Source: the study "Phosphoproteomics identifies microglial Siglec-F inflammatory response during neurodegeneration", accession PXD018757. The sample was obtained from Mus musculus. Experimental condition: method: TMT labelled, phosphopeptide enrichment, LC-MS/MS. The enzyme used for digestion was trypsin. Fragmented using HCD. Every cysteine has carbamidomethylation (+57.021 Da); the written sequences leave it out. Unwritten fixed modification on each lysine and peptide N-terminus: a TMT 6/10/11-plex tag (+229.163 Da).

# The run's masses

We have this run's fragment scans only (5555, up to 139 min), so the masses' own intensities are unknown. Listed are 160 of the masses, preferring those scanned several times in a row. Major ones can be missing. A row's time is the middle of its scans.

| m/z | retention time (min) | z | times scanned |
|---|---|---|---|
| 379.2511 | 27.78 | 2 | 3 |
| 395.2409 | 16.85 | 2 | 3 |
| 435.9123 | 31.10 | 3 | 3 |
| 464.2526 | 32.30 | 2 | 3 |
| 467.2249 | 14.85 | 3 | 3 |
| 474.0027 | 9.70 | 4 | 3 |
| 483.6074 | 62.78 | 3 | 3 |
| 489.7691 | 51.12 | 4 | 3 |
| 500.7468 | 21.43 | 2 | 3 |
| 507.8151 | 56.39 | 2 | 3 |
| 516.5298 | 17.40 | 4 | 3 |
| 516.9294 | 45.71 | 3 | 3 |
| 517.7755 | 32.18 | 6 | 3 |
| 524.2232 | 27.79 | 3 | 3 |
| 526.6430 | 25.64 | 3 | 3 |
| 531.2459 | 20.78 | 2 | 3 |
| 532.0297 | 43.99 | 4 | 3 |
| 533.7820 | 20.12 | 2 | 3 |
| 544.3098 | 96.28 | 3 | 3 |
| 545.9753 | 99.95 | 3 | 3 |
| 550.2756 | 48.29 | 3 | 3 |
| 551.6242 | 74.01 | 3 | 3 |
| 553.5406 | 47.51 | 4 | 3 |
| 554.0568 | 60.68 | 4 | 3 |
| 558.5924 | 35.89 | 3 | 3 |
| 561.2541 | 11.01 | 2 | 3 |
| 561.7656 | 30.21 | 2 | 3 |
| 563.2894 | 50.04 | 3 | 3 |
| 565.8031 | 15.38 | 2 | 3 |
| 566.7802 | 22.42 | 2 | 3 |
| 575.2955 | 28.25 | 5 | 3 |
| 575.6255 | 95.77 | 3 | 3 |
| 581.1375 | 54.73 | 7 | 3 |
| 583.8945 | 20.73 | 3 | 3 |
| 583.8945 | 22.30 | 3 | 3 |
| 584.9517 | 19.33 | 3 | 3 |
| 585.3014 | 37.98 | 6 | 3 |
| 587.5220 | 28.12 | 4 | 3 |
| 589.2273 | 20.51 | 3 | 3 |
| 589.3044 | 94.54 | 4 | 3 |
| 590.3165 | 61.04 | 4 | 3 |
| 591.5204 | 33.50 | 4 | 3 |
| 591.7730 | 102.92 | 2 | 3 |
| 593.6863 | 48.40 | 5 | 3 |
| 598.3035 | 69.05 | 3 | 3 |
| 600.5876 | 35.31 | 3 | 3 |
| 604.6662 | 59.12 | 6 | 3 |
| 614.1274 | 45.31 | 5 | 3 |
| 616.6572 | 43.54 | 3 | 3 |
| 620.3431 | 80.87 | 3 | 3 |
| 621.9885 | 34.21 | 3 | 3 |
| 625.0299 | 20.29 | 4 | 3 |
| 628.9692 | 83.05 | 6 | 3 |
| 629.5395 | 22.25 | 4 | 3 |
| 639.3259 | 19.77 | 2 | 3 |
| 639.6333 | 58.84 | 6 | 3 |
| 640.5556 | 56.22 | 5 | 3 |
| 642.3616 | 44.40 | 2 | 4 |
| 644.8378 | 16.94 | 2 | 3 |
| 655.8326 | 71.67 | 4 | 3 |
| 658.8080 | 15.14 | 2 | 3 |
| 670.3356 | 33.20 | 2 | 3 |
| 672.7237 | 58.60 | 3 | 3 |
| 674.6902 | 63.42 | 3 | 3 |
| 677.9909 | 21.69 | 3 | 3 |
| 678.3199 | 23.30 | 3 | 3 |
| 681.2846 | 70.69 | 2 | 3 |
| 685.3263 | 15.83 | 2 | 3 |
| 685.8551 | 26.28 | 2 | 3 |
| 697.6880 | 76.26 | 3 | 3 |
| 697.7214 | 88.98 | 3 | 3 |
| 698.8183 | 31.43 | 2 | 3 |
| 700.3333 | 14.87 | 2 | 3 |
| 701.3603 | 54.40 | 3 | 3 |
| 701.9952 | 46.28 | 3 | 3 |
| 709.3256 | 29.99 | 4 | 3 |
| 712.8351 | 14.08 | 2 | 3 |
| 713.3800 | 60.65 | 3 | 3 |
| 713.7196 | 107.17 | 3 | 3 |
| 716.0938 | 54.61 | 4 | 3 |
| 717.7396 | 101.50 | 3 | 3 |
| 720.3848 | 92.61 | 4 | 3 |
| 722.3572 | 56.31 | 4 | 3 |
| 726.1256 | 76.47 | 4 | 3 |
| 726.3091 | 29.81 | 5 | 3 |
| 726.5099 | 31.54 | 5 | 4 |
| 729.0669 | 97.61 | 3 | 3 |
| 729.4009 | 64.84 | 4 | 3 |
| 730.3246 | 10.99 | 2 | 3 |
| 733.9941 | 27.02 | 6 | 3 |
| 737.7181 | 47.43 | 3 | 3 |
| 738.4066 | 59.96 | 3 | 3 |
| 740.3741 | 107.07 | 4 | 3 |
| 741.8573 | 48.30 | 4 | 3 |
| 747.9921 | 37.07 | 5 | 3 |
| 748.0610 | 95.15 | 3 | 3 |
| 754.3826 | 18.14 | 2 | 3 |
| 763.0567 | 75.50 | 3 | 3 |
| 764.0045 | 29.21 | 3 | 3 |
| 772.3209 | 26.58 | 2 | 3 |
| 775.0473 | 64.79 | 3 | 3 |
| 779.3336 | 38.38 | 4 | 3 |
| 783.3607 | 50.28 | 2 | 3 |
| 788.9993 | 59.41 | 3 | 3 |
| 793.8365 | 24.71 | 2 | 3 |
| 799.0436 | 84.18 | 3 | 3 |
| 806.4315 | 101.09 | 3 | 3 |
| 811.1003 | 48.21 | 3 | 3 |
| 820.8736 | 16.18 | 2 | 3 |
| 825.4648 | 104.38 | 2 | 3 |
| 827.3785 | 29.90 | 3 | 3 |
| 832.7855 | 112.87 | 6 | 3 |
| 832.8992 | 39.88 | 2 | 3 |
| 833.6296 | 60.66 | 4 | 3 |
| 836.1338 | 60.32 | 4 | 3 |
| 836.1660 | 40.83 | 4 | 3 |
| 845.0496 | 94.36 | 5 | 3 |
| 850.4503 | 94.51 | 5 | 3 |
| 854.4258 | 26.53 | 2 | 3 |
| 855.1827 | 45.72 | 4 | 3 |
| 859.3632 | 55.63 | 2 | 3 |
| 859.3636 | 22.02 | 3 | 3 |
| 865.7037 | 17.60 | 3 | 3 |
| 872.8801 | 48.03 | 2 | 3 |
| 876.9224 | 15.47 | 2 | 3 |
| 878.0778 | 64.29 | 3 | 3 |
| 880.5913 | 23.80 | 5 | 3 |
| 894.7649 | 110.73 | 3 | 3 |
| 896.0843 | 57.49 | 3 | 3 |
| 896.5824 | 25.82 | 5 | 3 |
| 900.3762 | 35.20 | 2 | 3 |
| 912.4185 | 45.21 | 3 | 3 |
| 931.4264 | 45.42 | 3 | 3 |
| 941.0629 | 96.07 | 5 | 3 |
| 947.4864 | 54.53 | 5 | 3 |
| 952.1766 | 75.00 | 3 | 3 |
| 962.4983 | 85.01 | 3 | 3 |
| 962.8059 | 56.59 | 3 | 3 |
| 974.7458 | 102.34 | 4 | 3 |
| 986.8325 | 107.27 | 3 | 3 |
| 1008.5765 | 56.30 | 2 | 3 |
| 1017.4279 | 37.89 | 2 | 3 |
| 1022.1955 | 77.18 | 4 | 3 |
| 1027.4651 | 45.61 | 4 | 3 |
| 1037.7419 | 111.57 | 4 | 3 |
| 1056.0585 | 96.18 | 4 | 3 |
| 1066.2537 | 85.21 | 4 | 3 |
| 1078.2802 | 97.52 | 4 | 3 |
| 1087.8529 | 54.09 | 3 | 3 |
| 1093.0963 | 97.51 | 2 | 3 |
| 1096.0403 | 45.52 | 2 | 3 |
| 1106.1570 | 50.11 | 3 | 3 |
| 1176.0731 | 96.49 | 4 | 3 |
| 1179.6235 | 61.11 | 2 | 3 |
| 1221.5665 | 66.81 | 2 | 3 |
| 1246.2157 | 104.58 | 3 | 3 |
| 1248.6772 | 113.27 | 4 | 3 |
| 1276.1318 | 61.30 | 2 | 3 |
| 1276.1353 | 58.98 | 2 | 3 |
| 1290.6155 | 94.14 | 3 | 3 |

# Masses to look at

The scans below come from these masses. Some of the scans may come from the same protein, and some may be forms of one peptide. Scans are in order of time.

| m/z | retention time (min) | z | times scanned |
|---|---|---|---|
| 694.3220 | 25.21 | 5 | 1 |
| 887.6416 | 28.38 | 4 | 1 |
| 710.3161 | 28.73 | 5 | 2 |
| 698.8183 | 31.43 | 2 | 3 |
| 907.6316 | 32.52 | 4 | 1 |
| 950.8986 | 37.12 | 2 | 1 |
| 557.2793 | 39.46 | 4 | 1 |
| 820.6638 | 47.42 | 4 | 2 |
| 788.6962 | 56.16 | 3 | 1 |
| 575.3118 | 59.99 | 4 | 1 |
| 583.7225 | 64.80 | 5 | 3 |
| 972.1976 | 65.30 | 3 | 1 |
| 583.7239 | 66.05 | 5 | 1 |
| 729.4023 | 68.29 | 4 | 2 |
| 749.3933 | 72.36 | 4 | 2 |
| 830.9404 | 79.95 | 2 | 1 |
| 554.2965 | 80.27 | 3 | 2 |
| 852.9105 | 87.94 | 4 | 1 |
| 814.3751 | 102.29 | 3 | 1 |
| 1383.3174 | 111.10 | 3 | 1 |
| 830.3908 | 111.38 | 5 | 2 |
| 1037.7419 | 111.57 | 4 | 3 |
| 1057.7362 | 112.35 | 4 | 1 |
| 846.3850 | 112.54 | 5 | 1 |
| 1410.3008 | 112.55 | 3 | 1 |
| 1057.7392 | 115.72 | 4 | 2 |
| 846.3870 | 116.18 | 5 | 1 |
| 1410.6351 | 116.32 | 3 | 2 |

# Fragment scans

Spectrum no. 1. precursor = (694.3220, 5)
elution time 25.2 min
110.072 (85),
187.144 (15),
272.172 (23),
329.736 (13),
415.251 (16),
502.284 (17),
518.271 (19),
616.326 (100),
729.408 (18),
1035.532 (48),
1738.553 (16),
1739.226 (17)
Matches:
* ANSNLT(ph)LTDTEHENTETDHPSSLQNHPR: 0.25
* ANSNLTLTDTEHENTET(ph)DHPSSLQNHPR: 0.10
* ANSNLTLTDT(ph)EHENTETDHPSSLQNHPR: 0.10
* ANSNLTLTDTEHENT(ph)ETDHPSSLQNHPR: 0.05
Same sequence; the site is what is uncertain.
Source protein: Teneurin-4 (Tenm4, Q3UHK6), if the peptide is right
Ions assigned, taking the likeliest candidate: immonium H at 110.07, y2+ at 272.17, b2+ at 415.25, b3+ at 502.28, y9++ at 518.27, b4+ at 616.33, b5+ at 729.41, y9+ at 1035.53

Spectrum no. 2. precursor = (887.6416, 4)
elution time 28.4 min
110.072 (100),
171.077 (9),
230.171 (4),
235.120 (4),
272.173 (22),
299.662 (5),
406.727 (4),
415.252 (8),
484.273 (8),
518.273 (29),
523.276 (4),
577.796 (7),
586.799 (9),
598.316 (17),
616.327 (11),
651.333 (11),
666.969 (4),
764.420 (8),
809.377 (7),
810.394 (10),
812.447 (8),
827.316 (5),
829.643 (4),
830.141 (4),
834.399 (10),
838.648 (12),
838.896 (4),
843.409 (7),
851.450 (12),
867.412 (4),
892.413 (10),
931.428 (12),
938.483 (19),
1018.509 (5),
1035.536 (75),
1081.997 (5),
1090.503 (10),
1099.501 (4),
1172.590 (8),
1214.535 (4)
Matches:
* ANS(ph)NLTLTDT(ph)EHENTETDHPSSLQNHPR: 0.45
* ANS(ph)NLTLT(ph)DTEHENTETDHPSSLQNHPR: 0.45
Same sequence; the site is what is uncertain.
Source protein: Teneurin-4 (Tenm4, Q3UHK6)
Ions assigned, taking the likeliest candidate: immonium H at 110.07, whole tag at 230.17, int HP at 235.12, y2+ at 272.17, b2+ at 415.25, b3-H3PO4+ at 484.27, y9++ at 518.27, y4+ at 523.28, y10-H2O++ at 577.80, y10++ at 586.80, b4-H3PO4+ at 598.32, y5+ at 651.33, y17+++ at 666.97, y6+ at 764.42, b5+ at 809.38, b6-H3PO4+ at 812.45, y7+ at 851.45, b6-H2O+ at 892.41, y16++ at 931.43, y8+ at 938.48, y9-NH3+ at 1018.51, y9+ at 1035.54, y10+ at 1172.59

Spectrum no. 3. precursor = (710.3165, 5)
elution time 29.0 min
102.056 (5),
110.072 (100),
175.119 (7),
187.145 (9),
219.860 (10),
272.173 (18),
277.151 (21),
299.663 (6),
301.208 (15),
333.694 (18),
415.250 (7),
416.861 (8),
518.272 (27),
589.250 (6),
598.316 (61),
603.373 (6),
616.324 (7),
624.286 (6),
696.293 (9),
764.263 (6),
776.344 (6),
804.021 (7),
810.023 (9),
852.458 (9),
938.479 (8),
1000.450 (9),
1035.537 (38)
Matches:
* ANS(ph)NLT(ph)LTDTEHENTETDHPSSLQNHPR: 0.25
* ANS(ph)NLTLTDTEHENTET(ph)DHPSSLQNHPR: 0.20
* ANS(ph)NLTLTDT(ph)EHENTETDHPSSLQNHPR: 0.15
* ANS(ph)NLTLTDTEHENT(ph)ETDHPSSLQNHPR: 0.15
Same sequence; the site is what is uncertain.
Source protein: Teneurin-4 (Tenm4, Q3UHK6), if the peptide is right
Ions assigned, taking the likeliest candidate: immonium E at 102.06, immonium H at 110.07, y1+ at 175.12, y2+ at 272.17, b1+ at 301.21, b2+ at 415.25, y9++ at 518.27, b4-H3PO4+ at 598.32, b4+ at 696.29, y8+ at 938.48, y9+ at 1035.54

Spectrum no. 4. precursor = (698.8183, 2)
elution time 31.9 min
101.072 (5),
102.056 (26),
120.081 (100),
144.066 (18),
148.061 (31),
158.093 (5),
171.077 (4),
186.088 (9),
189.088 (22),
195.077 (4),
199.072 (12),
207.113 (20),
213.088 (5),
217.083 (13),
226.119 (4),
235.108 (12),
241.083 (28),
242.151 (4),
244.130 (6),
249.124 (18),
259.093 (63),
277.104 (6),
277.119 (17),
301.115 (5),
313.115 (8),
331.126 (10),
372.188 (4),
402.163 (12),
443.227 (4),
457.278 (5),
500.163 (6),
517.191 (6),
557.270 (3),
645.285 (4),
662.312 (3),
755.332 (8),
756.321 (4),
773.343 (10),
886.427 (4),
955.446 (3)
Matches: no reliable match

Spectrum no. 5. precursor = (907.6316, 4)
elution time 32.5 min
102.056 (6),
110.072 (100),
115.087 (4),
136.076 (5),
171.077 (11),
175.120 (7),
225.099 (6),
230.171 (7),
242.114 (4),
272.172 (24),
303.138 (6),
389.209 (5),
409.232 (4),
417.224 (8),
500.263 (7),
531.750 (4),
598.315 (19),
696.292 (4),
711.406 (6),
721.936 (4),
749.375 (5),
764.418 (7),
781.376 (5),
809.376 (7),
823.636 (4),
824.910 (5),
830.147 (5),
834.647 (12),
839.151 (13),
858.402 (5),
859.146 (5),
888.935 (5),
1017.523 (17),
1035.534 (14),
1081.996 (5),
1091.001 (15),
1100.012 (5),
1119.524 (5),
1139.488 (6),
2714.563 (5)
Matches:
* ANS(ph)NLTLTDTEHENTET(ph)DHPSS(ph)LQNHPR: 0.10
* ANS(ph)NLTLTDT(ph)EHENTETDHPSS(ph)LQNHPR: 0.10
* ANS(ph)NLT(ph)LTDTEHENTETDHPSS(ph)LQNHPR: 0.10
* ANS(ph)NLTLTDTEHENT(ph)ETDHPSS(ph)LQNHPR: 0.10
Same sequence; the site is what is uncertain.
Source protein: Teneurin-4 (Tenm4, Q3UHK6), if the peptide is right
Ions assigned, taking the likeliest candidate: immonium E at 102.06, immonium H at 110.07, y1+ at 175.12, whole tag at 230.17, y2+ at 272.17, y3+ at 409.23, y7-H3PO4++ at 417.22, b4-H3PO4+ at 598.32, b4+ at 696.29, b5-H3PO4+ at 711.41, y6+ at 764.42, b5+ at 809.38, y9-H3PO4+ at 1017.52, b18-H3PO4++ at 1139.49

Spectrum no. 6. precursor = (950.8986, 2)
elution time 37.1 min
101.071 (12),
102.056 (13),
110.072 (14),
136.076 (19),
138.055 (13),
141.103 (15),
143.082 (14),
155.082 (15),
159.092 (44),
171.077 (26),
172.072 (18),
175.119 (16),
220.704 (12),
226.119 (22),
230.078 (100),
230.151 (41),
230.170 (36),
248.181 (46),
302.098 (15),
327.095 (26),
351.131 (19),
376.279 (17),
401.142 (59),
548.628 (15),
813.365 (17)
Matches: unidentified

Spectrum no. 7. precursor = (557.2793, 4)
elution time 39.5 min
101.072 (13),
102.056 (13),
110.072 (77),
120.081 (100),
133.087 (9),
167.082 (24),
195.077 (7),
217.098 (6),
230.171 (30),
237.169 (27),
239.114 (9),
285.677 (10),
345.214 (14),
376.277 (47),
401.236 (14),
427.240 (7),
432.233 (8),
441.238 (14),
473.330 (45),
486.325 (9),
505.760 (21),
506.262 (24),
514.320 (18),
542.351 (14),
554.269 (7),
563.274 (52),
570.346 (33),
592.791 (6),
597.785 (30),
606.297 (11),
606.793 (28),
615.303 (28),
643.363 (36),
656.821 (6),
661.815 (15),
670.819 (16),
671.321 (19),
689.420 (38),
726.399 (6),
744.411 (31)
Matches:
* GNLETHEDSQVFS(ph)PK: 0.99
Source protein: Zinc finger CCCH domain-containing protein 13 (Zc3h13, E9Q784)
Ions assigned: immonium Q at 101.07, immonium E at 102.06, immonium H at 110.07, immonium F at 120.08, whole tag at 230.17, y2++ at 237.17, int TH at 239.11, y4-H3PO4++ at 345.21, y1+ at 376.28, b2+ at 401.24, b6-H2O++ at 432.23, b6++ at 441.24, y2+ at 473.33, a3+ at 486.33, b7++ at 505.76, b7++ isotope at 506.26, b3+ at 514.32, y3-H3PO4+ at 542.35, b8-H2O++ at 554.27, b8++ at 563.27, b9-H2O++ at 597.79, b9++ at 606.79, b4+ at 643.36, b10-H2O++ at 661.82, b10++ at 670.82, b10++ isotope at 671.32, y4-H3PO4+ at 689.42, b5-H2O+ at 726.40, b5+ at 744.41

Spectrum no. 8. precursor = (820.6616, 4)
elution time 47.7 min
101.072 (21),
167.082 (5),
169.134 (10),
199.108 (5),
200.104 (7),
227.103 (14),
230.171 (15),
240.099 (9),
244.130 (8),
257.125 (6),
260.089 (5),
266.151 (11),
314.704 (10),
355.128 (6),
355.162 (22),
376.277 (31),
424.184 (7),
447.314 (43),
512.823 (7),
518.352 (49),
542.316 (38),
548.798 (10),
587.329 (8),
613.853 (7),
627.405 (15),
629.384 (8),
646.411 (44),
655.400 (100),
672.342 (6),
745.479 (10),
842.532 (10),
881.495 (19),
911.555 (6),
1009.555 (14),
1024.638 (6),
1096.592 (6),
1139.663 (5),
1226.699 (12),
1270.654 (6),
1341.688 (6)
Matches:
* SIPQPDGEVMVTLEPCEGAETYVNGK selected as M+1: 0.55
Source protein: Kinesin-like protein KIF1C (Kif1c, O35071), if the peptide is right
Ions assigned: immonium Q at 101.07, whole tag at 230.17, y1+ at 376.28, a4+ at 627.41, y4-NH3+ at 629.38, y4+ at 646.41, b4+ at 655.40

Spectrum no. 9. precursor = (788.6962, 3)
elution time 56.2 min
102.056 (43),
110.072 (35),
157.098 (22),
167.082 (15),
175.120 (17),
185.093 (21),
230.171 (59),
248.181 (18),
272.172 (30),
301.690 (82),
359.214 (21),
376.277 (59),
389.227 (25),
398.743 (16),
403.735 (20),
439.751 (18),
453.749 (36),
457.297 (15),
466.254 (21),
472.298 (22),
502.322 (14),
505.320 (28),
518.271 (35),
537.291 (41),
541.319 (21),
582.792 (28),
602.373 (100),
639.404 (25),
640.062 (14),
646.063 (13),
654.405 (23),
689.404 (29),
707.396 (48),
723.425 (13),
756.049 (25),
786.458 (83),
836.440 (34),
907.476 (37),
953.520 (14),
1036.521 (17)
Matches:
* ELS(ph)LS(ph)TEEGNEPSPEK: 0.50
* ELS(ph)LST(ph)EEGNEPSPEK: 0.40
* ELSLS(ph)T(ph)EEGNEPSPEK: 0.05
Same sequence; the site is what is uncertain.
Source protein: Transcription factor HIVEP2 (Hivep2, Q3UHF7)
Ions assigned, taking the likeliest candidate: immonium E at 102.06, whole tag at 230.17, y3++ at 301.69, b1+ at 359.21, y1+ at 376.28, b2+ at 472.30, y2+ at 505.32, b3-H3PO4+ at 541.32, y3+ at 602.37, b4-H3PO4+ at 654.41, y4+ at 689.40, y5+ at 786.46

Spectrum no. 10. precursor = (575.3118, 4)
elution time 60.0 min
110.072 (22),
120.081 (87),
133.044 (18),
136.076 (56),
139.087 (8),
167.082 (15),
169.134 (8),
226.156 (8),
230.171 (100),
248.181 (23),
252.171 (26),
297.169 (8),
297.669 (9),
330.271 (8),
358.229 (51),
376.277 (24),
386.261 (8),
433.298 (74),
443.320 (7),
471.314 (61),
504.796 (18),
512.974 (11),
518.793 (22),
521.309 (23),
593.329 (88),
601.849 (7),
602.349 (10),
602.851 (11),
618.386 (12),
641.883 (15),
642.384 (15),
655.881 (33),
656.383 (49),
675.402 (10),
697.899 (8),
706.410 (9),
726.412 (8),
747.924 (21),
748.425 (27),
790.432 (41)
Matches:
* QIFGDYKT(ph)TICGK: 0.55
* QIFGDYKTT(ph)ICGK: 0.45
Same sequence; the site is what is uncertain.
Source protein: Myelin proteolipid protein (Plp1, P60202)
Ions assigned, taking the likeliest candidate: immonium F at 120.08, immonium C(cam) at 133.04, immonium Y at 136.08, whole tag at 230.17, y3++ at 297.17, b1+ at 358.23, y1+ at 376.28, y2+ at 433.30, a2+ at 443.32, b2+ at 471.31, y3+ at 593.33, b3+ at 618.39, b7++ at 655.88, b7++ isotope at 656.38, b4+ at 675.40, y4+ at 706.41, b9-H3PO4++ at 747.92, b9-H3PO4++ isotope at 748.43, b5+ at 790.43

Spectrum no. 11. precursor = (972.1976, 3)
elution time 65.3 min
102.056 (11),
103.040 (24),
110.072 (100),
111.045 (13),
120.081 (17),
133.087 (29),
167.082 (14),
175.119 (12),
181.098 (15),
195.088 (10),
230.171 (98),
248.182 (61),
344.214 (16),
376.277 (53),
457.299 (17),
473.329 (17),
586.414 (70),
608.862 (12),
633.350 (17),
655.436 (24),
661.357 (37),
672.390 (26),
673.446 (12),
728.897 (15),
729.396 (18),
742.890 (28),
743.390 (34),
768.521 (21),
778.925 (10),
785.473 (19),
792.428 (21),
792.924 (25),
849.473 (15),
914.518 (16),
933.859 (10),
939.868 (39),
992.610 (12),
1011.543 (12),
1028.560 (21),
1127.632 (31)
Matches:
* NLSQIENVHGYVLQSHIS(ph)PLK: 0.95
Source protein: Disks large homolog 2 (Dlg2, Q91XM9)
Ions assigned: immonium E at 102.06, immonium H at 110.07, int HG at 195.09, whole tag at 230.17, b1+ at 344.21, y1+ at 376.28, b2+ at 457.30, y3+ at 586.41, y4-H3PO4+ at 655.44, b10++ at 661.36, b4+ at 672.39, b11++ at 742.89, b11++ isotope at 743.39, y5-H3PO4+ at 768.52, b5+ at 785.47, b12++ at 792.43, b12++ isotope at 792.92, y5-NH3+ at 849.47, b6+ at 914.52, y7-H3PO4+ at 992.61, b7-NH3+ at 1011.54, b7+ at 1028.56, b8+ at 1127.63

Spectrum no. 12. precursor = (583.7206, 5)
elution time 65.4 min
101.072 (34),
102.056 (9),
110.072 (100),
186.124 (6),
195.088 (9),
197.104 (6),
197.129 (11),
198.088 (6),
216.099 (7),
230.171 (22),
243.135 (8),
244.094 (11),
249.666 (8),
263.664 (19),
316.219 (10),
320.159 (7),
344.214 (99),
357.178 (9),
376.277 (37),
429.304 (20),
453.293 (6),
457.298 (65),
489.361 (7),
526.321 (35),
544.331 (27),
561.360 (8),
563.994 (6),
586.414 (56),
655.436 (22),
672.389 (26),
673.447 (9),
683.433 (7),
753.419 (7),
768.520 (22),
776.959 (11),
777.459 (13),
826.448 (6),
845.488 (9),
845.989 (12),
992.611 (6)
Same neutral mass as scan 11, at another charge and at about the same time. Recurring here: that scan's b1+, b2+, b4+, y1+ and y3+.
Matches:
* NLSQIENVHGYVLQSHIS(ph)PLK: 0.99
Source protein: Disks large homolog 2 (Dlg2, Q91XM9)
Ions assigned: immonium Q at 101.07, immonium E at 102.06, immonium H at 110.07, int HG at 195.09, int SQ-H2O at 198.09, int SQ at 216.10, whole tag at 230.17, int IE at 243.14, int EN at 244.09, a1+ at 316.22, int GYV at 320.16, b1+ at 344.21, int IEN at 357.18, y1+ at 376.28, a2+ at 429.30, y6-H3PO4++ at 453.29, b2+ at 457.30, y2+ at 489.36, b3-H2O+ at 526.32, b3+ at 544.33, y3+ at 586.41, y4-H3PO4+ at 655.44, b4+ at 672.39, y4+ at 753.42, y5-H3PO4+ at 768.52, y12-H3PO4++ at 776.96, y12-H3PO4++ isotope at 777.46, y13-H3PO4++ at 845.49, y13-H3PO4++ isotope at 845.99, y7-H3PO4+ at 992.61

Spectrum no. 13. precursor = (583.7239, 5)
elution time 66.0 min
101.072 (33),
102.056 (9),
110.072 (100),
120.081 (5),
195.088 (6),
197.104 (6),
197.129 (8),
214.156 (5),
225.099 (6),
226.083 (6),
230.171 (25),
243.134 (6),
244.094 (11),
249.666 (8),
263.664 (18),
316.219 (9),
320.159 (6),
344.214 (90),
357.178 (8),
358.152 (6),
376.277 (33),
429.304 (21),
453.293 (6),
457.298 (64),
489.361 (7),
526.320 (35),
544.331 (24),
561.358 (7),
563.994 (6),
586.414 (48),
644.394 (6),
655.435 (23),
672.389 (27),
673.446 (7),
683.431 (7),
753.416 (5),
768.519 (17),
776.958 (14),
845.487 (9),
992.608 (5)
Same neutral mass as scan 11, in a different charge state. Shared peaks include scan 11's b1+, b2+, b4+, y1+ and y3+.
Matches:
* NLSQIENVHGYVLQSHIS(ph)PLK: 0.99
Source protein: Disks large homolog 2 (Dlg2, Q91XM9)
Ions assigned: immonium Q at 101.07, immonium E at 102.06, immonium H at 110.07, int HG at 195.09, int SH-CO at 197.10, int SH at 225.10, int EN-H2O at 226.08, whole tag at 230.17, int IE at 243.13, int EN at 244.09, a1+ at 316.22, int GYV at 320.16, b1+ at 344.21, int IEN at 357.18, int HGY at 358.15, y1+ at 376.28, a2+ at 429.30, y6-H3PO4++ at 453.29, b2+ at 457.30, y2+ at 489.36, b3-H2O+ at 526.32, b3+ at 544.33, y3+ at 586.41, a4+ at 644.39, y4-H3PO4+ at 655.44, b4+ at 672.39, y4+ at 753.42, y5-H3PO4+ at 768.52, y12-H3PO4++ at 776.96, y13-H3PO4++ at 845.49, y7-H3PO4+ at 992.61

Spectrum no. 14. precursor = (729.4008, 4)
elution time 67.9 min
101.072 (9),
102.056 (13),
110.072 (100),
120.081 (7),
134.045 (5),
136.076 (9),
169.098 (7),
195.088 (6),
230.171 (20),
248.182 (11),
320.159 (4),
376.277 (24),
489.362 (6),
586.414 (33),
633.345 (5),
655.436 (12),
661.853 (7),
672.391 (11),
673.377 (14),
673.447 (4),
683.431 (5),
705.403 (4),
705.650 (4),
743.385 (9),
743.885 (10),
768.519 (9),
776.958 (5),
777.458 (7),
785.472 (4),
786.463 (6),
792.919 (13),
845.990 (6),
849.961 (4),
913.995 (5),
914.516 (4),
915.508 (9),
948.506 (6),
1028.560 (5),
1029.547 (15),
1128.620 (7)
The same neutral mass as scan 11, at another charge, but 3 min later. Shared peaks include that scan's b4+, b5+, b6+, b7+, y1+ and y3+.
Matches:
* NLSQIENVHGYVLQSHIS(ph)PLK: 0.85
* NLSQIENVHGYVLQS(ph)HISPLK: 0.10
Same sequence; the site is what is uncertain.
Source protein: Disks large homolog 2 (Dlg2, Q91XM9)
Ions assigned, taking the likeliest candidate: immonium Q at 101.07, immonium E at 102.06, immonium H at 110.07, immonium Y at 136.08, int HG at 195.09, whole tag at 230.17, int GYV at 320.16, y1+ at 376.28, y2+ at 489.36, y3+ at 586.41, y4-H3PO4+ at 655.44, b4+ at 672.39, y5-H3PO4+ at 768.52, y12-H3PO4++ at 776.96, y12-H3PO4++ isotope at 777.46, b5+ at 785.47, b6+ at 914.52, b7+ at 1028.56

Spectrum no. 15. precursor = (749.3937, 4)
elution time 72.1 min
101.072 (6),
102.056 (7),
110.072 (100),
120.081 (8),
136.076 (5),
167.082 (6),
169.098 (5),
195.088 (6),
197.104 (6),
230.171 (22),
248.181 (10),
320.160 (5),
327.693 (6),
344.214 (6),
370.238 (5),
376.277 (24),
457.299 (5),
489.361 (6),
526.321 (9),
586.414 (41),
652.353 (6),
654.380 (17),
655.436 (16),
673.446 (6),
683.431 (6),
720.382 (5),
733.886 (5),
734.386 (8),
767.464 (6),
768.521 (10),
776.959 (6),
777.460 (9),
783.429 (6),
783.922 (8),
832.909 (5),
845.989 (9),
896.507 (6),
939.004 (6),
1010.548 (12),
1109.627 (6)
Relative to scan 13, this peptide measures about 79.96 Da heavier. The peaks in common include scan 13's b1+, b2+, y1+, y2+ and y3+.
Matches:
* NLS(ph)QIENVHGYVLQSHIS(ph)PLK: 0.95
* NLS(ph)QIENVHGYVLQS(ph)HISPLK: 0.05
Same sequence; the site is what is uncertain.
Source protein: Disks large homolog 2 (Dlg2, Q91XM9)
Ions assigned, taking the likeliest candidate: immonium Q at 101.07, immonium E at 102.06, immonium H at 110.07, immonium Y at 136.08, int HG at 195.09, whole tag at 230.17, int GYV at 320.16, b1+ at 344.21, y1+ at 376.28, b2+ at 457.30, y2+ at 489.36, b3-H3PO4+ at 526.32, y3+ at 586.41, b10-H3PO4++ at 652.35, b4-H3PO4+ at 654.38, y4-H3PO4+ at 655.44, b11-H3PO4++ at 733.89, b11-H3PO4++ isotope at 734.39, b5-H3PO4+ at 767.46, y5-H3PO4+ at 768.52, y12-H3PO4++ at 776.96, y12-H3PO4++ isotope at 777.46, b6-H3PO4+ at 896.51, b7-H3PO4+ at 1010.55, b8-H3PO4+ at 1109.63

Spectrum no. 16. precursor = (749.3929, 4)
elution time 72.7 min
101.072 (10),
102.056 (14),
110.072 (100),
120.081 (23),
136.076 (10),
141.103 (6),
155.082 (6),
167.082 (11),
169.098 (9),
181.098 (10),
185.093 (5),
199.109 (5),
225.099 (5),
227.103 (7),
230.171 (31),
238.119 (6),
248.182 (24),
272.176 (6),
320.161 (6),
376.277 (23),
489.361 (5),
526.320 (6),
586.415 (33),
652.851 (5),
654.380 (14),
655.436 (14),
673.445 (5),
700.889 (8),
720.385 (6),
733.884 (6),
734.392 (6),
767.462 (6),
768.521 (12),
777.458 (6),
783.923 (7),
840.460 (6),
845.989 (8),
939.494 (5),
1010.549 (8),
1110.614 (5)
Same precursor as scan 15. Recurring here: that scan's y1+, y2+ and y3+.
Matches:
* NLS(ph)QIENVHGYVLQSHIS(ph)PLK: 0.95
Source protein: Disks large homolog 2 (Dlg2, Q91XM9)
Ions assigned: immonium Q at 101.07, immonium E at 102.06, immonium H at 110.07, immonium Y at 136.08, int SH at 225.10, whole tag at 230.17, int GYV at 320.16, y1+ at 376.28, y2+ at 489.36, b3-H3PO4+ at 526.32, y3+ at 586.42, b4-H3PO4+ at 654.38, y4-H3PO4+ at 655.44, b11-H3PO4++ at 733.88, b11-H3PO4++ isotope at 734.39, b5-H3PO4+ at 767.46, y5-H3PO4+ at 768.52, b7-H3PO4+ at 1010.55

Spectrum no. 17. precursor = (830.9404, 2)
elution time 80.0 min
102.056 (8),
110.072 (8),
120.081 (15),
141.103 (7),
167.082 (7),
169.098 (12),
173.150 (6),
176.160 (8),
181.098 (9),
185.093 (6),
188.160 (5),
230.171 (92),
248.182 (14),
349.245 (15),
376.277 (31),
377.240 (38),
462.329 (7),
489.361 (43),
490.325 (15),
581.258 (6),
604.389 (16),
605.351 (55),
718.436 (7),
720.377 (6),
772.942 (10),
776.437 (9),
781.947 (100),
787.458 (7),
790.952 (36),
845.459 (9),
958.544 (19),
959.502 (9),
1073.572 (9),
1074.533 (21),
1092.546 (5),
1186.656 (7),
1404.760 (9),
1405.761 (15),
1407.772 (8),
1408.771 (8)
Matches:
* FIDLS(ph)GDDIK: 0.99
Source protein: Synapse differentiation-inducing gene protein 1 (Syndig1, A2ANU3)
Ions assigned: immonium F at 120.08, whole tag at 230.17, a1+ at 349.25, y1+ at 376.28, b1+ at 377.24, a2+ at 462.33, y2+ at 489.36, b2+ at 490.33, y3+ at 604.39, b3+ at 605.35, b4+ at 718.44, y5+ at 776.44, precursor-H3PO4++ at 781.95, b5-H3PO4+ at 787.46, y6-H3PO4+ at 845.46, y7-H3PO4+ at 958.54, b7-H3PO4+ at 959.50, y8-H3PO4+ at 1073.57, b8-H3PO4+ at 1074.53, y9-H3PO4+ at 1186.66

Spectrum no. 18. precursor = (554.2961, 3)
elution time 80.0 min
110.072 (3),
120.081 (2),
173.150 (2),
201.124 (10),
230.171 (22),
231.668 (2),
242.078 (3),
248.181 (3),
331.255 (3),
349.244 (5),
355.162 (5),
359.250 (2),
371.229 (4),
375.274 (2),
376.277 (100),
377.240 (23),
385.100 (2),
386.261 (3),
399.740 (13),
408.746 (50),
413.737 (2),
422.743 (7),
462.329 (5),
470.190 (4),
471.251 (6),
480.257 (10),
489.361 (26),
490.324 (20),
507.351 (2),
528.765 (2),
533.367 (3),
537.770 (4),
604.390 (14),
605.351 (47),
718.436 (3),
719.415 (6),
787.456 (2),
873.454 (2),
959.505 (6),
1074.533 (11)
Same neutral mass as scan 17, at another charge and at about the same time. The peaks in common include that scan's b1+, b2+, b3+, b4+, y1+, y2+ and y3+.
Matches:
* FIDLS(ph)GDDIK: 0.99
Source protein: Synapse differentiation-inducing gene protein 1 (Syndig1, A2ANU3)
Ions assigned: immonium F at 120.08, whole tag at 230.17, a1+ at 349.24, y1-NH3+ at 359.25, y1+ at 376.28, b1+ at 377.24, a2+ at 462.33, y2+ at 489.36, b2+ at 490.32, y7++ at 528.77, y3+ at 604.39, b3+ at 605.35, b4+ at 718.44, y4+ at 719.42, b5-H3PO4+ at 787.46, b7-H3PO4+ at 959.51, b8-H3PO4+ at 1074.53

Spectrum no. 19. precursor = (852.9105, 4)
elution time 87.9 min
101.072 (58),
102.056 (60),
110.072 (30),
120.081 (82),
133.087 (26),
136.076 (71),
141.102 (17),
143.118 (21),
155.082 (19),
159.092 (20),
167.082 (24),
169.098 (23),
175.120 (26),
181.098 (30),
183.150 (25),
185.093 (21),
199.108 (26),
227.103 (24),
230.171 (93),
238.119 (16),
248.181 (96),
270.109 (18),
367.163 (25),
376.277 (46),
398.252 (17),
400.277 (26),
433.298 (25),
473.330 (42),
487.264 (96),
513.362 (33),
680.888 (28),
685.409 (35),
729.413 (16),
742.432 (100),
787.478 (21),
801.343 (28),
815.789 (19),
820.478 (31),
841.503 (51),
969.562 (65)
Matches:
* VALGDGVQLPPGDYSTTPGGTLFS(ph)TT(ph)PGGTR: 0.10
* VALGDGVQLPPGDYSTT(ph)PGGTLFSTT(ph)PGGTR: 0.10
* VALGDGVQLPPGDYSTT(ph)PGGTLFS(ph)TTPGGTR: 0.05
* VALGDGVQLPPGDYSTTPGGTLFST(ph)T(ph)PGGTR: 0.05
Same sequence; the site is what is uncertain.
Source protein: Eukaryotic translation initiation factor 4E-binding protein 1 (Eif4ebp1, Q60876), if the peptide is right
Ions assigned, taking the likeliest candidate: immonium Q at 101.07, immonium F at 120.08, immonium Y at 136.08, y1+ at 175.12, whole tag at 230.17, int PGD at 270.11, int PPGD at 367.16, b2+ at 400.28, y5+ at 487.26, b3+ at 513.36, b5+ at 685.41, b6+ at 742.43, b7+ at 841.50, b8+ at 969.56

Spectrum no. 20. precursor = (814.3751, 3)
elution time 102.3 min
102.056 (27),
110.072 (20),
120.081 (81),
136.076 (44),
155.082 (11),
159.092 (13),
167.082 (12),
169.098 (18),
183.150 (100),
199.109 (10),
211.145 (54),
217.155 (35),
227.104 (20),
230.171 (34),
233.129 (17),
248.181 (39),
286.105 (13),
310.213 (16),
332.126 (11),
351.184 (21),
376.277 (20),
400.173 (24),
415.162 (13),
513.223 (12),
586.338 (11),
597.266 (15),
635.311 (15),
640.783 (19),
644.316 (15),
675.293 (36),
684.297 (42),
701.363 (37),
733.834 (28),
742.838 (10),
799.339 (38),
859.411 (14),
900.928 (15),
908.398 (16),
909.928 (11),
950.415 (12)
Matches:
* RMS(ph)DPES(ph)VSSVFSDTPIVV: 0.75
* RMS(ph)DPESVS(ph)SVFSDTPIVV: 0.10
Same sequence; the site is what is uncertain.
Source protein: Amphoterin-induced protein 1 (Amigo1, Q80ZD8)
Ions assigned, taking the likeliest candidate: immonium E at 102.06, immonium F at 120.08, y2+ at 217.16, whole tag at 230.17, int PIV at 310.21, b4-H3PO4++ at 351.18, b4++ at 400.17, b6++ at 513.22, b3-H3PO4+ at 586.34, b8-H3PO4++ at 597.27, b9-H3PO4++ at 640.78, b4-H3PO4+ at 701.36, b11-H3PO4++ at 733.83, b4+ at 799.34, b14-H3PO4++ at 908.40

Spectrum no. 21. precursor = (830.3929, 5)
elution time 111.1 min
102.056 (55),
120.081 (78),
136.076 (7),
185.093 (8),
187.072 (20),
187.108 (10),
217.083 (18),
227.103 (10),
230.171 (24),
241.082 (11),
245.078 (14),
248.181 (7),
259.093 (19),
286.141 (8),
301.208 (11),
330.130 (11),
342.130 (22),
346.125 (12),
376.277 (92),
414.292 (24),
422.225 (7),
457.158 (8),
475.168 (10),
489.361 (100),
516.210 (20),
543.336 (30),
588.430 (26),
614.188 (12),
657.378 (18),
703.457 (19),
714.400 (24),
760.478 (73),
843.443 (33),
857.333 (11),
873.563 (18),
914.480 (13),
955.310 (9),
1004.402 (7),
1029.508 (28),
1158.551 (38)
Matches:
* ALENGEADEPS(ph)FSDPEDFVDDVSEEELLGDVLK: 0.35
* ALENGEADEPSFS(ph)DPEDFVDDVSEEELLGDVLK: 0.30
* ALENGEADEPSFSDPEDFVDDVS(ph)EEELLGDVLK: 0.25
Same sequence; the site is what is uncertain.
Source protein: Eukaryotic translation initiation factor 3 subunit B (Eif3b, Q8JZQ9)
Ions assigned, taking the likeliest candidate: immonium E at 102.06, immonium F at 120.08, int GE at 187.07, int VS at 187.11, int SE at 217.08, int EP at 227.10, whole tag at 230.17, int EE-H2O at 241.08, int DE at 245.08, int EE at 259.09, int LGD at 286.14, b1+ at 301.21, int VDD at 330.13, int DEP at 342.13, int SEE at 346.13, y1+ at 376.28, b2+ at 414.29, int DPED at 457.16, int SEEE at 475.17, y2+ at 489.36, b3+ at 543.34, y3+ at 588.43, int PS(ph)FSD at 614.19, b4+ at 657.38, y4+ at 703.46, b5+ at 714.40, y5+ at 760.48, b6+ at 843.44, y6+ at 873.56, b7+ at 914.48, b8+ at 1029.51, b9+ at 1158.55

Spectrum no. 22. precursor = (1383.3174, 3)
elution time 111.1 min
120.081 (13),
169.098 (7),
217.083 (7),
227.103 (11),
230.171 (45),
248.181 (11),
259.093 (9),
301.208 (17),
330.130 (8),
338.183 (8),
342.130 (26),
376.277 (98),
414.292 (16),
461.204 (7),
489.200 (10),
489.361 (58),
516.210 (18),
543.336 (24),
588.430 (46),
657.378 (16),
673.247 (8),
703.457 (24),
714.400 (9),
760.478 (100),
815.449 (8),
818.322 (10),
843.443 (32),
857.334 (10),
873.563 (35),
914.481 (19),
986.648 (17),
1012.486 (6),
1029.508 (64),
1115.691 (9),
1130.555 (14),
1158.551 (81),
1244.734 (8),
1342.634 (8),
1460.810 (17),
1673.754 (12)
Matches:
* ALENGEADEPSFS(ph)DPEDFVDDVSEEELLGDVLK: 0.90
* ALENGEADEPS(ph)FSDPEDFVDDVSEEELLGDVLK: 0.05
Same sequence; the site is what is uncertain.
Source protein: Eukaryotic translation initiation factor 3 subunit B (Eif3b, Q8JZQ9)
Ions assigned, taking the likeliest candidate: immonium F at 120.08, int SE at 217.08, int EP at 227.10, whole tag at 230.17, int EE at 259.09, b1+ at 301.21, int VDD at 330.13, int DEP at 342.13, y1+ at 376.28, b2+ at 414.29, int EPSF at 461.20, int PEDF at 489.20, y2+ at 489.36, b3+ at 543.34, y3+ at 588.43, b4+ at 657.38, y4+ at 703.46, b5+ at 714.40, y5+ at 760.48, a6+ at 815.45, b6+ at 843.44, y6+ at 873.56, b7+ at 914.48, y7+ at 986.65, b8-NH3+ at 1012.49, b8+ at 1029.51, y8+ at 1115.69, a9+ at 1130.56, b9+ at 1158.55, y9+ at 1244.73, b11+ at 1342.63, y11+ at 1460.81, b14-H3PO4+ at 1673.75

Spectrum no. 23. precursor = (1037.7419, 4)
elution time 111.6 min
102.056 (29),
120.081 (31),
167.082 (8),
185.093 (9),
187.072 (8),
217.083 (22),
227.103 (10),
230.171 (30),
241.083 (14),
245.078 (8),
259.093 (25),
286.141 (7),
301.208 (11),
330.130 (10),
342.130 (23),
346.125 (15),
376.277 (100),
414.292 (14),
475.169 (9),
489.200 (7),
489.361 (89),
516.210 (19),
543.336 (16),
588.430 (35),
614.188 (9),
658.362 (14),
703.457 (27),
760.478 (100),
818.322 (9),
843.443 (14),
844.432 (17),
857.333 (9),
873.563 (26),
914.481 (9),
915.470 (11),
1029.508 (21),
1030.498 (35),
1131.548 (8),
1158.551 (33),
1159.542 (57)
Matches:
* ALENGEADEPS(ph)FSDPEDFVDDVSEEELLGDVLK: 0.40
* ALENGEADEPSFS(ph)DPEDFVDDVSEEELLGDVLK: 0.25
* ALENGEADEPSFSDPEDFVDDVS(ph)EEELLGDVLK: 0.25
Same sequence; the site is what is uncertain.
Source protein: Eukaryotic translation initiation factor 3 subunit B (Eif3b, Q8JZQ9)
Ions assigned, taking the likeliest candidate: immonium E at 102.06, immonium F at 120.08, int GE at 187.07, int SE at 217.08, int EP at 227.10, whole tag at 230.17, int EE-H2O at 241.08, int DE at 245.08, int EE at 259.09, int LGD at 286.14, b1+ at 301.21, int VDD at 330.13, int DEP at 342.13, int SEE at 346.13, y1+ at 376.28, b2+ at 414.29, int SEEE at 475.17, int PEDF at 489.20, y2+ at 489.36, b3+ at 543.34, y3+ at 588.43, int PS(ph)FSD at 614.19, y4+ at 703.46, y5+ at 760.48, b6+ at 843.44, y6+ at 873.56, b7+ at 914.48, b8+ at 1029.51, b9+ at 1158.55

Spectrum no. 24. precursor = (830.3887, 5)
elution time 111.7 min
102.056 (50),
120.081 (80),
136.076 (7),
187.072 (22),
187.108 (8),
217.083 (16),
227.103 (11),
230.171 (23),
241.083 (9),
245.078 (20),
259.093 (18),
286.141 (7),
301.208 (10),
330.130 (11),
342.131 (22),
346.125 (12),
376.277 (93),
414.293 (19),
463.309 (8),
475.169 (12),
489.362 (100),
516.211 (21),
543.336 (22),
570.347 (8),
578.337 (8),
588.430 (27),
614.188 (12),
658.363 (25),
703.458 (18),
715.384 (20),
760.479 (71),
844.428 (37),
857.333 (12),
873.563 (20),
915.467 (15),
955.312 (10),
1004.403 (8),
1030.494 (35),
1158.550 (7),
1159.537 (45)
Matches:
* ALENGEADEPS(ph)FSDPEDFVDDVSEEELLGDVLK: 0.45
* ALENGEADEPSFS(ph)DPEDFVDDVSEEELLGDVLK: 0.25
* ALENGEADEPSFSDPEDFVDDVS(ph)EEELLGDVLK: 0.20
Same sequence; the site is what is uncertain.
Source protein: Eukaryotic translation initiation factor 3 subunit B (Eif3b, Q8JZQ9)
Ions assigned, taking the likeliest candidate: immonium E at 102.06, immonium F at 120.08, int GE at 187.07, int VS at 187.11, int SE at 217.08, int EP at 227.10, whole tag at 230.17, int EE-H2O at 241.08, int DE at 245.08, int EE at 259.09, int LGD at 286.14, b1+ at 301.21, int VDD at 330.13, int DEP at 342.13, int SEE at 346.13, y1+ at 376.28, b2+ at 414.29, int SEEE at 475.17, y2+ at 489.36, b3+ at 543.34, y3+ at 588.43, int PS(ph)FSD at 614.19, y4+ at 703.46, y5+ at 760.48, y6+ at 873.56, b9+ at 1158.55

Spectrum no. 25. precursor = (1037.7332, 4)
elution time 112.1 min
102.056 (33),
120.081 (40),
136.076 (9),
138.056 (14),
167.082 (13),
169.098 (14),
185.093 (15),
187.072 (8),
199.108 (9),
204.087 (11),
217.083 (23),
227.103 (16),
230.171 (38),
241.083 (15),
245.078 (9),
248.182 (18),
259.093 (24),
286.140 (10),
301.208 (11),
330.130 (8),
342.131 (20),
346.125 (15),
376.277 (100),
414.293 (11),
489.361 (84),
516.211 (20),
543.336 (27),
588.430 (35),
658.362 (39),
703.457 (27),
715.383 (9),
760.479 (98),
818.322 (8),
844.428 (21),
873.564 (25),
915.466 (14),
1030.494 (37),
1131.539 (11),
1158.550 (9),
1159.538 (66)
Matches:
* ALENGEADEPS(ph)FSDPEDFVDDVSEEELLGDVLK: 0.45
* ALENGEADEPSFS(ph)DPEDFVDDVSEEELLGDVLK: 0.25
* ALENGEADEPSFSDPEDFVDDVS(ph)EEELLGDVLK: 0.20
Same sequence; the site is what is uncertain.
Source protein: Eukaryotic translation initiation factor 3 subunit B (Eif3b, Q8JZQ9)
Ions assigned, taking the likeliest candidate: immonium E at 102.06, immonium F at 120.08, int GE at 187.07, int EP-CO at 199.11, int SE at 217.08, int EP at 227.10, whole tag at 230.17, int EE-H2O at 241.08, int DE at 245.08, int EE at 259.09, int LGD at 286.14, b1+ at 301.21, int VDD at 330.13, int DEP at 342.13, int SEE at 346.13, y1+ at 376.28, b2+ at 414.29, y2+ at 489.36, b3+ at 543.34, y3+ at 588.43, y4+ at 703.46, y5+ at 760.48, y6+ at 873.56, b9+ at 1158.55

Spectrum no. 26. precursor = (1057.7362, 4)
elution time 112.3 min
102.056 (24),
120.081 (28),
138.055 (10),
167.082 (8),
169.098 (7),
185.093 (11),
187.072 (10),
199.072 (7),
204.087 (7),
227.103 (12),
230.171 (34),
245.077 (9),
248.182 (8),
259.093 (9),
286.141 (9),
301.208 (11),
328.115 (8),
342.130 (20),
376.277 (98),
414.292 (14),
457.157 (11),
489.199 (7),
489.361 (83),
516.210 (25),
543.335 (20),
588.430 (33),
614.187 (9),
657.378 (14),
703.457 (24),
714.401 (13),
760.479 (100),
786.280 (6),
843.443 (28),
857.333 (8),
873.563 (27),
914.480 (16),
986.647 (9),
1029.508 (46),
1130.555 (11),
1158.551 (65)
Matches:
* ALENGEADEPS(ph)FS(ph)DPEDFVDDVSEEELLGDVLK: 0.35
* ALENGEADEPS(ph)FSDPEDFVDDVS(ph)EEELLGDVLK: 0.35
* ALENGEADEPSFS(ph)DPEDFVDDVS(ph)EEELLGDVLK: 0.25
Same sequence; the site is what is uncertain.
Source protein: Eukaryotic translation initiation factor 3 subunit B (Eif3b, Q8JZQ9)
Ions assigned, taking the likeliest candidate: immonium E at 102.06, immonium F at 120.08, int GE at 187.07, int EP at 227.10, whole tag at 230.17, int DE at 245.08, int EE at 259.09, int LGD at 286.14, b1+ at 301.21, int DEP at 342.13, y1+ at 376.28, b2+ at 414.29, int DPED at 457.16, int PEDF at 489.20, y2+ at 489.36, b3+ at 543.34, y3+ at 588.43, b4+ at 657.38, y4+ at 703.46, b5+ at 714.40, y5+ at 760.48, b6+ at 843.44, y6+ at 873.56, b7+ at 914.48, y7+ at 986.65, b8+ at 1029.51, a9+ at 1130.56, b9+ at 1158.55

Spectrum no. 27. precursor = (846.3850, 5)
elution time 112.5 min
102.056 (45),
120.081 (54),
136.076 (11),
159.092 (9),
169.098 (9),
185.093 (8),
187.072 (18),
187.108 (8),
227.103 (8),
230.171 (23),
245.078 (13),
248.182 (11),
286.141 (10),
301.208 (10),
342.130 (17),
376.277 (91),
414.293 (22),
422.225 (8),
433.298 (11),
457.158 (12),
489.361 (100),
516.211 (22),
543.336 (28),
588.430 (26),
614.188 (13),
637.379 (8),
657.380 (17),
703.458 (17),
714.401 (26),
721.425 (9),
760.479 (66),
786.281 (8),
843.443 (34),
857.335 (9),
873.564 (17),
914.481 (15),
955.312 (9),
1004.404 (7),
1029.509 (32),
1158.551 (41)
Matches:
* ALENGEADEPS(ph)FS(ph)DPEDFVDDVSEEELLGDVLK: 0.35
* ALENGEADEPS(ph)FSDPEDFVDDVS(ph)EEELLGDVLK: 0.30
* ALENGEADEPSFS(ph)DPEDFVDDVS(ph)EEELLGDVLK: 0.25
Same sequence; the site is what is uncertain.
Source protein: Eukaryotic translation initiation factor 3 subunit B (Eif3b, Q8JZQ9)
Ions assigned, taking the likeliest candidate: immonium E at 102.06, immonium F at 120.08, int VS-H2O at 169.10, int GE at 187.07, int VS at 187.11, int EP at 227.10, whole tag at 230.17, int DE at 245.08, int LGD at 286.14, b1+ at 301.21, int DEP at 342.13, y1+ at 376.28, b2+ at 414.29, int DPED at 457.16, y2+ at 489.36, b3+ at 543.34, y3+ at 588.43, b4+ at 657.38, y4+ at 703.46, b5+ at 714.40, y5+ at 760.48, b6+ at 843.44, y6+ at 873.56, b7+ at 914.48, b8+ at 1029.51, b9+ at 1158.55

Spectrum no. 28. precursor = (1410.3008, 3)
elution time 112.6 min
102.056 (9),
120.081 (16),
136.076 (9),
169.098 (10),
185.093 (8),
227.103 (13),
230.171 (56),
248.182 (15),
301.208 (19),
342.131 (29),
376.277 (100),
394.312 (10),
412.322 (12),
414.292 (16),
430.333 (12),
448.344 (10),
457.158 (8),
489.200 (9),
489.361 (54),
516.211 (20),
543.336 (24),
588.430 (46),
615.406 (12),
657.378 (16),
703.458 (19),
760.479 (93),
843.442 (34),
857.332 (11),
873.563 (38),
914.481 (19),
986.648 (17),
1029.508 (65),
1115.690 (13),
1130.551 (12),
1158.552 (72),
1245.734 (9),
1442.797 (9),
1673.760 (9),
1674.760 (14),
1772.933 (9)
Matches:
* ALENGEADEPS(ph)FSDPEDFVDDVS(ph)EEELLGDVLK selected as M+1: 0.50
* ALENGEADEPSFS(ph)DPEDFVDDVS(ph)EEELLGDVLK selected as M+1: 0.45
Same sequence; the site is what is uncertain.
Source protein: Eukaryotic translation initiation factor 3 subunit B (Eif3b, Q8JZQ9)
Ions assigned, taking the likeliest candidate: immonium E at 102.06, immonium F at 120.08, int EP at 227.10, whole tag at 230.17, b1+ at 301.21, int DEP at 342.13, y1+ at 376.28, b2+ at 414.29, int DPED at 457.16, int PEDF at 489.20, y2+ at 489.36, b3+ at 543.34, y3+ at 588.43, b4+ at 657.38, y4+ at 703.46, y5+ at 760.48, b6+ at 843.44, y6+ at 873.56, b7+ at 914.48, y7+ at 986.65, b8+ at 1029.51, y8+ at 1115.69, a9+ at 1130.55, b9+ at 1158.55, y11-H3PO4+ at 1442.80, b14-H3PO4+ at 1673.76, b14-H3PO4+ isotope at 1674.76

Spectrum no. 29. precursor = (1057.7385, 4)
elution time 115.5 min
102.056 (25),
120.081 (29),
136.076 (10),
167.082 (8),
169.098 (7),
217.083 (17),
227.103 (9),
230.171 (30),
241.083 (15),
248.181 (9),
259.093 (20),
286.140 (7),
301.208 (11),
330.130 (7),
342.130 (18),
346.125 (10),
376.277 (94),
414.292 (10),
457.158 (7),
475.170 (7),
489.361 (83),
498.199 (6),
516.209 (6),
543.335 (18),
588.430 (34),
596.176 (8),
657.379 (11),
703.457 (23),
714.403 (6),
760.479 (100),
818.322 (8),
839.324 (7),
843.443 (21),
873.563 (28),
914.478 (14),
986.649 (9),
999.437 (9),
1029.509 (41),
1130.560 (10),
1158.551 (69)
Matches:
* ALENGEADEPS(ph)FS(ph)DPEDFVDDVSEEELLGDVLK: 0.35
* ALENGEADEPS(ph)FSDPEDFVDDVS(ph)EEELLGDVLK: 0.35
* ALENGEADEPSFS(ph)DPEDFVDDVS(ph)EEELLGDVLK: 0.25
Same sequence; the site is what is uncertain.
Source protein: Eukaryotic translation initiation factor 3 subunit B (Eif3b, Q8JZQ9)
Ions assigned, taking the likeliest candidate: immonium E at 102.06, immonium F at 120.08, int SE at 217.08, int EP at 227.10, whole tag at 230.17, int EE-H2O at 241.08, int EE at 259.09, int LGD at 286.14, b1+ at 301.21, int VDD at 330.13, int DEP at 342.13, int SEE at 346.13, y1+ at 376.28, b2+ at 414.29, int DPED at 457.16, int SEEE at 475.17, y2+ at 489.36, b3+ at 543.34, y3+ at 588.43, b4+ at 657.38, y4+ at 703.46, b5+ at 714.40, y5+ at 760.48, b6+ at 843.44, y6+ at 873.56, b7+ at 914.48, y7+ at 986.65, b8+ at 1029.51, a9+ at 1130.56, b9+ at 1158.55

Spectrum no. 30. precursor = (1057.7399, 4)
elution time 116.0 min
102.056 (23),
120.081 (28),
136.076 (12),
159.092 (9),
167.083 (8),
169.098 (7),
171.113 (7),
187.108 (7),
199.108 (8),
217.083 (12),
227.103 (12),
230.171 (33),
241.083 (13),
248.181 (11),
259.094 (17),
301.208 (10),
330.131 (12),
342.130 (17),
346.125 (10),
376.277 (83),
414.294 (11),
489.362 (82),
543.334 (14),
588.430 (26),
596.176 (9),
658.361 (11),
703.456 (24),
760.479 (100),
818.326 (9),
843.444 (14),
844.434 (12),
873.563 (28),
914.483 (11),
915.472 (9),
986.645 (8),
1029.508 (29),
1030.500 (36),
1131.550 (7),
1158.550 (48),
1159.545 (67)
Matches:
* ALENGEADEPS(ph)FS(ph)DPEDFVDDVSEEELLGDVLK: 0.35
* ALENGEADEPS(ph)FSDPEDFVDDVS(ph)EEELLGDVLK: 0.30
* ALENGEADEPSFS(ph)DPEDFVDDVS(ph)EEELLGDVLK: 0.25
Same sequence; the site is what is uncertain.
Source protein: Eukaryotic translation initiation factor 3 subunit B (Eif3b, Q8JZQ9)
Ions assigned, taking the likeliest candidate: immonium E at 102.06, immonium F at 120.08, int VS-H2O at 169.10, int LG at 171.11, int VS at 187.11, int EP-CO at 199.11, int SE at 217.08, int EP at 227.10, whole tag at 230.17, int EE-H2O at 241.08, int EE at 259.09, b1+ at 301.21, int VDD at 330.13, int DEP at 342.13, int SEE at 346.13, y1+ at 376.28, b2+ at 414.29, y2+ at 489.36, b3+ at 543.33, y3+ at 588.43, y4+ at 703.46, y5+ at 760.48, b6+ at 843.44, y6+ at 873.56, b7+ at 914.48, y7+ at 986.65, b8+ at 1029.51, b9+ at 1158.55, b9+ isotope at 1159.55

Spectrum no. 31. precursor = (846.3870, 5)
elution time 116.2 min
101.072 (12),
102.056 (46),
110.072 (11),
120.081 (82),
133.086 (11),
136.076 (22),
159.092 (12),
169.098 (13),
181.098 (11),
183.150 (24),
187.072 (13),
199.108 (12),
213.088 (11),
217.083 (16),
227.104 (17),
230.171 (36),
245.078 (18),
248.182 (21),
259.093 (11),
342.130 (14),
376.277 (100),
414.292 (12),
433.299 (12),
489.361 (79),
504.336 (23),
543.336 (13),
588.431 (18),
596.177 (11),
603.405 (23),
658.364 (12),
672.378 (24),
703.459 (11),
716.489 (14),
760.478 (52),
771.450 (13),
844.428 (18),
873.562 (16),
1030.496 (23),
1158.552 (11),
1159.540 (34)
Matches:
* ALENGEADEPS(ph)FS(ph)DPEDFVDDVSEEELLGDVLK: 0.35
* ALENGEADEPS(ph)FSDPEDFVDDVS(ph)EEELLGDVLK: 0.35
* ALENGEADEPSFS(ph)DPEDFVDDVS(ph)EEELLGDVLK: 0.20
Same sequence; the site is what is uncertain.
Source protein: Eukaryotic translation initiation factor 3 subunit B (Eif3b, Q8JZQ9)
Ions assigned, taking the likeliest candidate: immonium E at 102.06, immonium F at 120.08, int GE at 187.07, int EP-CO at 199.11, int DP at 213.09, int SE at 217.08, int EP at 227.10, whole tag at 230.17, int DE at 245.08, int EE at 259.09, int DEP at 342.13, y1+ at 376.28, b2+ at 414.29, y2+ at 489.36, b3+ at 543.34, y3+ at 588.43, y4+ at 703.46, y5+ at 760.48, y6+ at 873.56, b9+ at 1158.55

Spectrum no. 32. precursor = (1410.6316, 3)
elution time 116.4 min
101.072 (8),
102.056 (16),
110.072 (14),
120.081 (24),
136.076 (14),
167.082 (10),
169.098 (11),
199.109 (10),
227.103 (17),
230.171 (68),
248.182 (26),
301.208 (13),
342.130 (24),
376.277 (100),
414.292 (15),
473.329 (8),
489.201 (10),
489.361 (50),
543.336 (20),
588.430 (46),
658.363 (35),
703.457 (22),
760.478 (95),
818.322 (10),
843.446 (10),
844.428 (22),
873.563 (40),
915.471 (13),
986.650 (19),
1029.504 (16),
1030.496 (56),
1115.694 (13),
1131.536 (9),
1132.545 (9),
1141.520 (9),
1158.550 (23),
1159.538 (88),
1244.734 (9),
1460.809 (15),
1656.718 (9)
Matches:
* ALEN(deam)GEADEPS(ph)FSDPEDFVDDVS(ph)EEELLGDVLK selected as M+1: 0.90
Source protein: Eukaryotic translation initiation factor 3 subunit B (Eif3b, Q8JZQ9)
Ions assigned: immonium E at 102.06, immonium F at 120.08, int EP-CO at 199.11, int EP at 227.10, whole tag at 230.17, b1+ at 301.21, int DEP at 342.13, y1+ at 376.28, b2+ at 414.29, int PEDF at 489.20, y2+ at 489.36, b3+ at 543.34, y3+ at 588.43, b4+ at 658.36, y4+ at 703.46, y5+ at 760.48, b6+ at 844.43, y6+ at 873.56, b7+ at 915.47, y7+ at 986.65, b8+ at 1030.50, y8+ at 1115.69, a9+ at 1131.54, a9+ isotope at 1132.55, b9-H2O+ at 1141.52, b9+ at 1159.54, y9+ at 1244.73

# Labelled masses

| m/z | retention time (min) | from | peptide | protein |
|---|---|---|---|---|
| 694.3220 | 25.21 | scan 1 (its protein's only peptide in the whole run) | ANSNLT(ph)LTDTEHENTETDHPSSLQNHPR (only a guess) | Tenm4, if the peptide is right (rests on one peptide) |
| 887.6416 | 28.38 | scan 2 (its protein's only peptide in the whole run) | ANS(ph)NLTLTDT(ph)EHENTETDHPSSLQNHPR (site uncertain) | Tenm4 (rests on one peptide) |
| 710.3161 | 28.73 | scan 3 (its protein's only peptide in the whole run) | ANS(ph)NLT(ph)LTDTEHENTETDHPSSLQNHPR (only a guess) | Tenm4, if the peptide is right (rests on one peptide) |
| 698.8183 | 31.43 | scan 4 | unassigned | - |
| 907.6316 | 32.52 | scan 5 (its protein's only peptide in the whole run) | ANS(ph)NLTLTDTEHENTET(ph)DHPSS(ph)LQNHPR (only a guess) | Tenm4, if the peptide is right (rests on one peptide) |
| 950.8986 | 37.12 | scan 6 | unassigned | - |
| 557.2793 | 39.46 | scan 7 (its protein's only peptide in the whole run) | GNLETHEDSQVFS(ph)PK | Zc3h13 (rests on one peptide) |
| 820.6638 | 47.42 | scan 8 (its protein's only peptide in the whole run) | SIPQPDGEVMVTLEPCEGAETYVNGK selected as M+1 (uncertain) | Kif1c, if the peptide is right (rests on one peptide) |
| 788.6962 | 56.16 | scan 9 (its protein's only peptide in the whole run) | ELS(ph)LS(ph)TEEGNEPSPEK (site uncertain) | Hivep2 (rests on one peptide) |
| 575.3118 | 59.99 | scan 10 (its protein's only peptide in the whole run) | QIFGDYKT(ph)TICGK (site uncertain) | Plp1 (rests on one peptide) |
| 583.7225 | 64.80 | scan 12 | NLSQIENVHGYVLQSHIS(ph)PLK | Dlg2 |
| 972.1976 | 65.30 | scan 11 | NLSQIENVHGYVLQSHIS(ph)PLK | Dlg2 |
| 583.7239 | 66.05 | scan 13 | NLSQIENVHGYVLQSHIS(ph)PLK | Dlg2 |
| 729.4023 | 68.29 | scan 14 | NLSQIENVHGYVLQSHIS(ph)PLK (site uncertain) | Dlg2 |
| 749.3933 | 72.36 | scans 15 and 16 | NLS(ph)QIENVHGYVLQSHIS(ph)PLK | Dlg2 |
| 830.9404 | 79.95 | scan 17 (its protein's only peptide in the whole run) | FIDLS(ph)GDDIK | Syndig1 (rests on one peptide) |
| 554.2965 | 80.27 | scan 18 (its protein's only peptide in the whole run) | FIDLS(ph)GDDIK | Syndig1 (rests on one peptide) |
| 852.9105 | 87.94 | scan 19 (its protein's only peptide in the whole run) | VALGDGVQLPPGDYSTTPGGTLFS(ph)TT(ph)PGGTR (only a guess) | Eif4ebp1, if the peptide is right (rests on one peptide) |
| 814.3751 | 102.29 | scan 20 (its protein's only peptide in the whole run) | RMS(ph)DPES(ph)VSSVFSDTPIVV (site uncertain) | Amigo1 (rests on one peptide) |
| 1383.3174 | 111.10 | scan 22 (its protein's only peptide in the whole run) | ALENGEADEPSFS(ph)DPEDFVDDVSEEELLGDVLK (site uncertain) | Eif3b (rests on one peptide) |
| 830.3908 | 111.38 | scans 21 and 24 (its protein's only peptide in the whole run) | ALENGEADEPS(ph)FSDPEDFVDDVSEEELLGDVLK (site uncertain) | Eif3b (rests on one peptide) |
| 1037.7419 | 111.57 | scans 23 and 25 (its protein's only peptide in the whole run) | ALENGEADEPS(ph)FSDPEDFVDDVSEEELLGDVLK (site uncertain) | Eif3b (rests on one peptide) |
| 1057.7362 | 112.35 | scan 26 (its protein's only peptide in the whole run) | ALENGEADEPS(ph)FS(ph)DPEDFVDDVSEEELLGDVLK (site uncertain) | Eif3b (rests on one peptide) |
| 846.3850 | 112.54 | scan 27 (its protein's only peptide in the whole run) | ALENGEADEPS(ph)FS(ph)DPEDFVDDVSEEELLGDVLK (site uncertain) | Eif3b (rests on one peptide) |
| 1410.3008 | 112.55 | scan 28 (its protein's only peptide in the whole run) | ALENGEADEPS(ph)FSDPEDFVDDVS(ph)EEELLGDVLK selected as M+1 (site uncertain) | Eif3b (rests on one peptide) |
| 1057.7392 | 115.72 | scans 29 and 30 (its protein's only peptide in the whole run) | ALENGEADEPS(ph)FS(ph)DPEDFVDDVSEEELLGDVLK (site uncertain) | Eif3b (rests on one peptide) |
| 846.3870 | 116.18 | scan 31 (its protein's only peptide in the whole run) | ALENGEADEPS(ph)FS(ph)DPEDFVDDVSEEELLGDVLK (site uncertain) | Eif3b (rests on one peptide) |
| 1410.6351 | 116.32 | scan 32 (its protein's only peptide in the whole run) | ALEN(deam)GEADEPS(ph)FSDPEDFVDDVS(ph)EEELLGDVLK selected as M+1 | Eif3b (rests on one peptide) |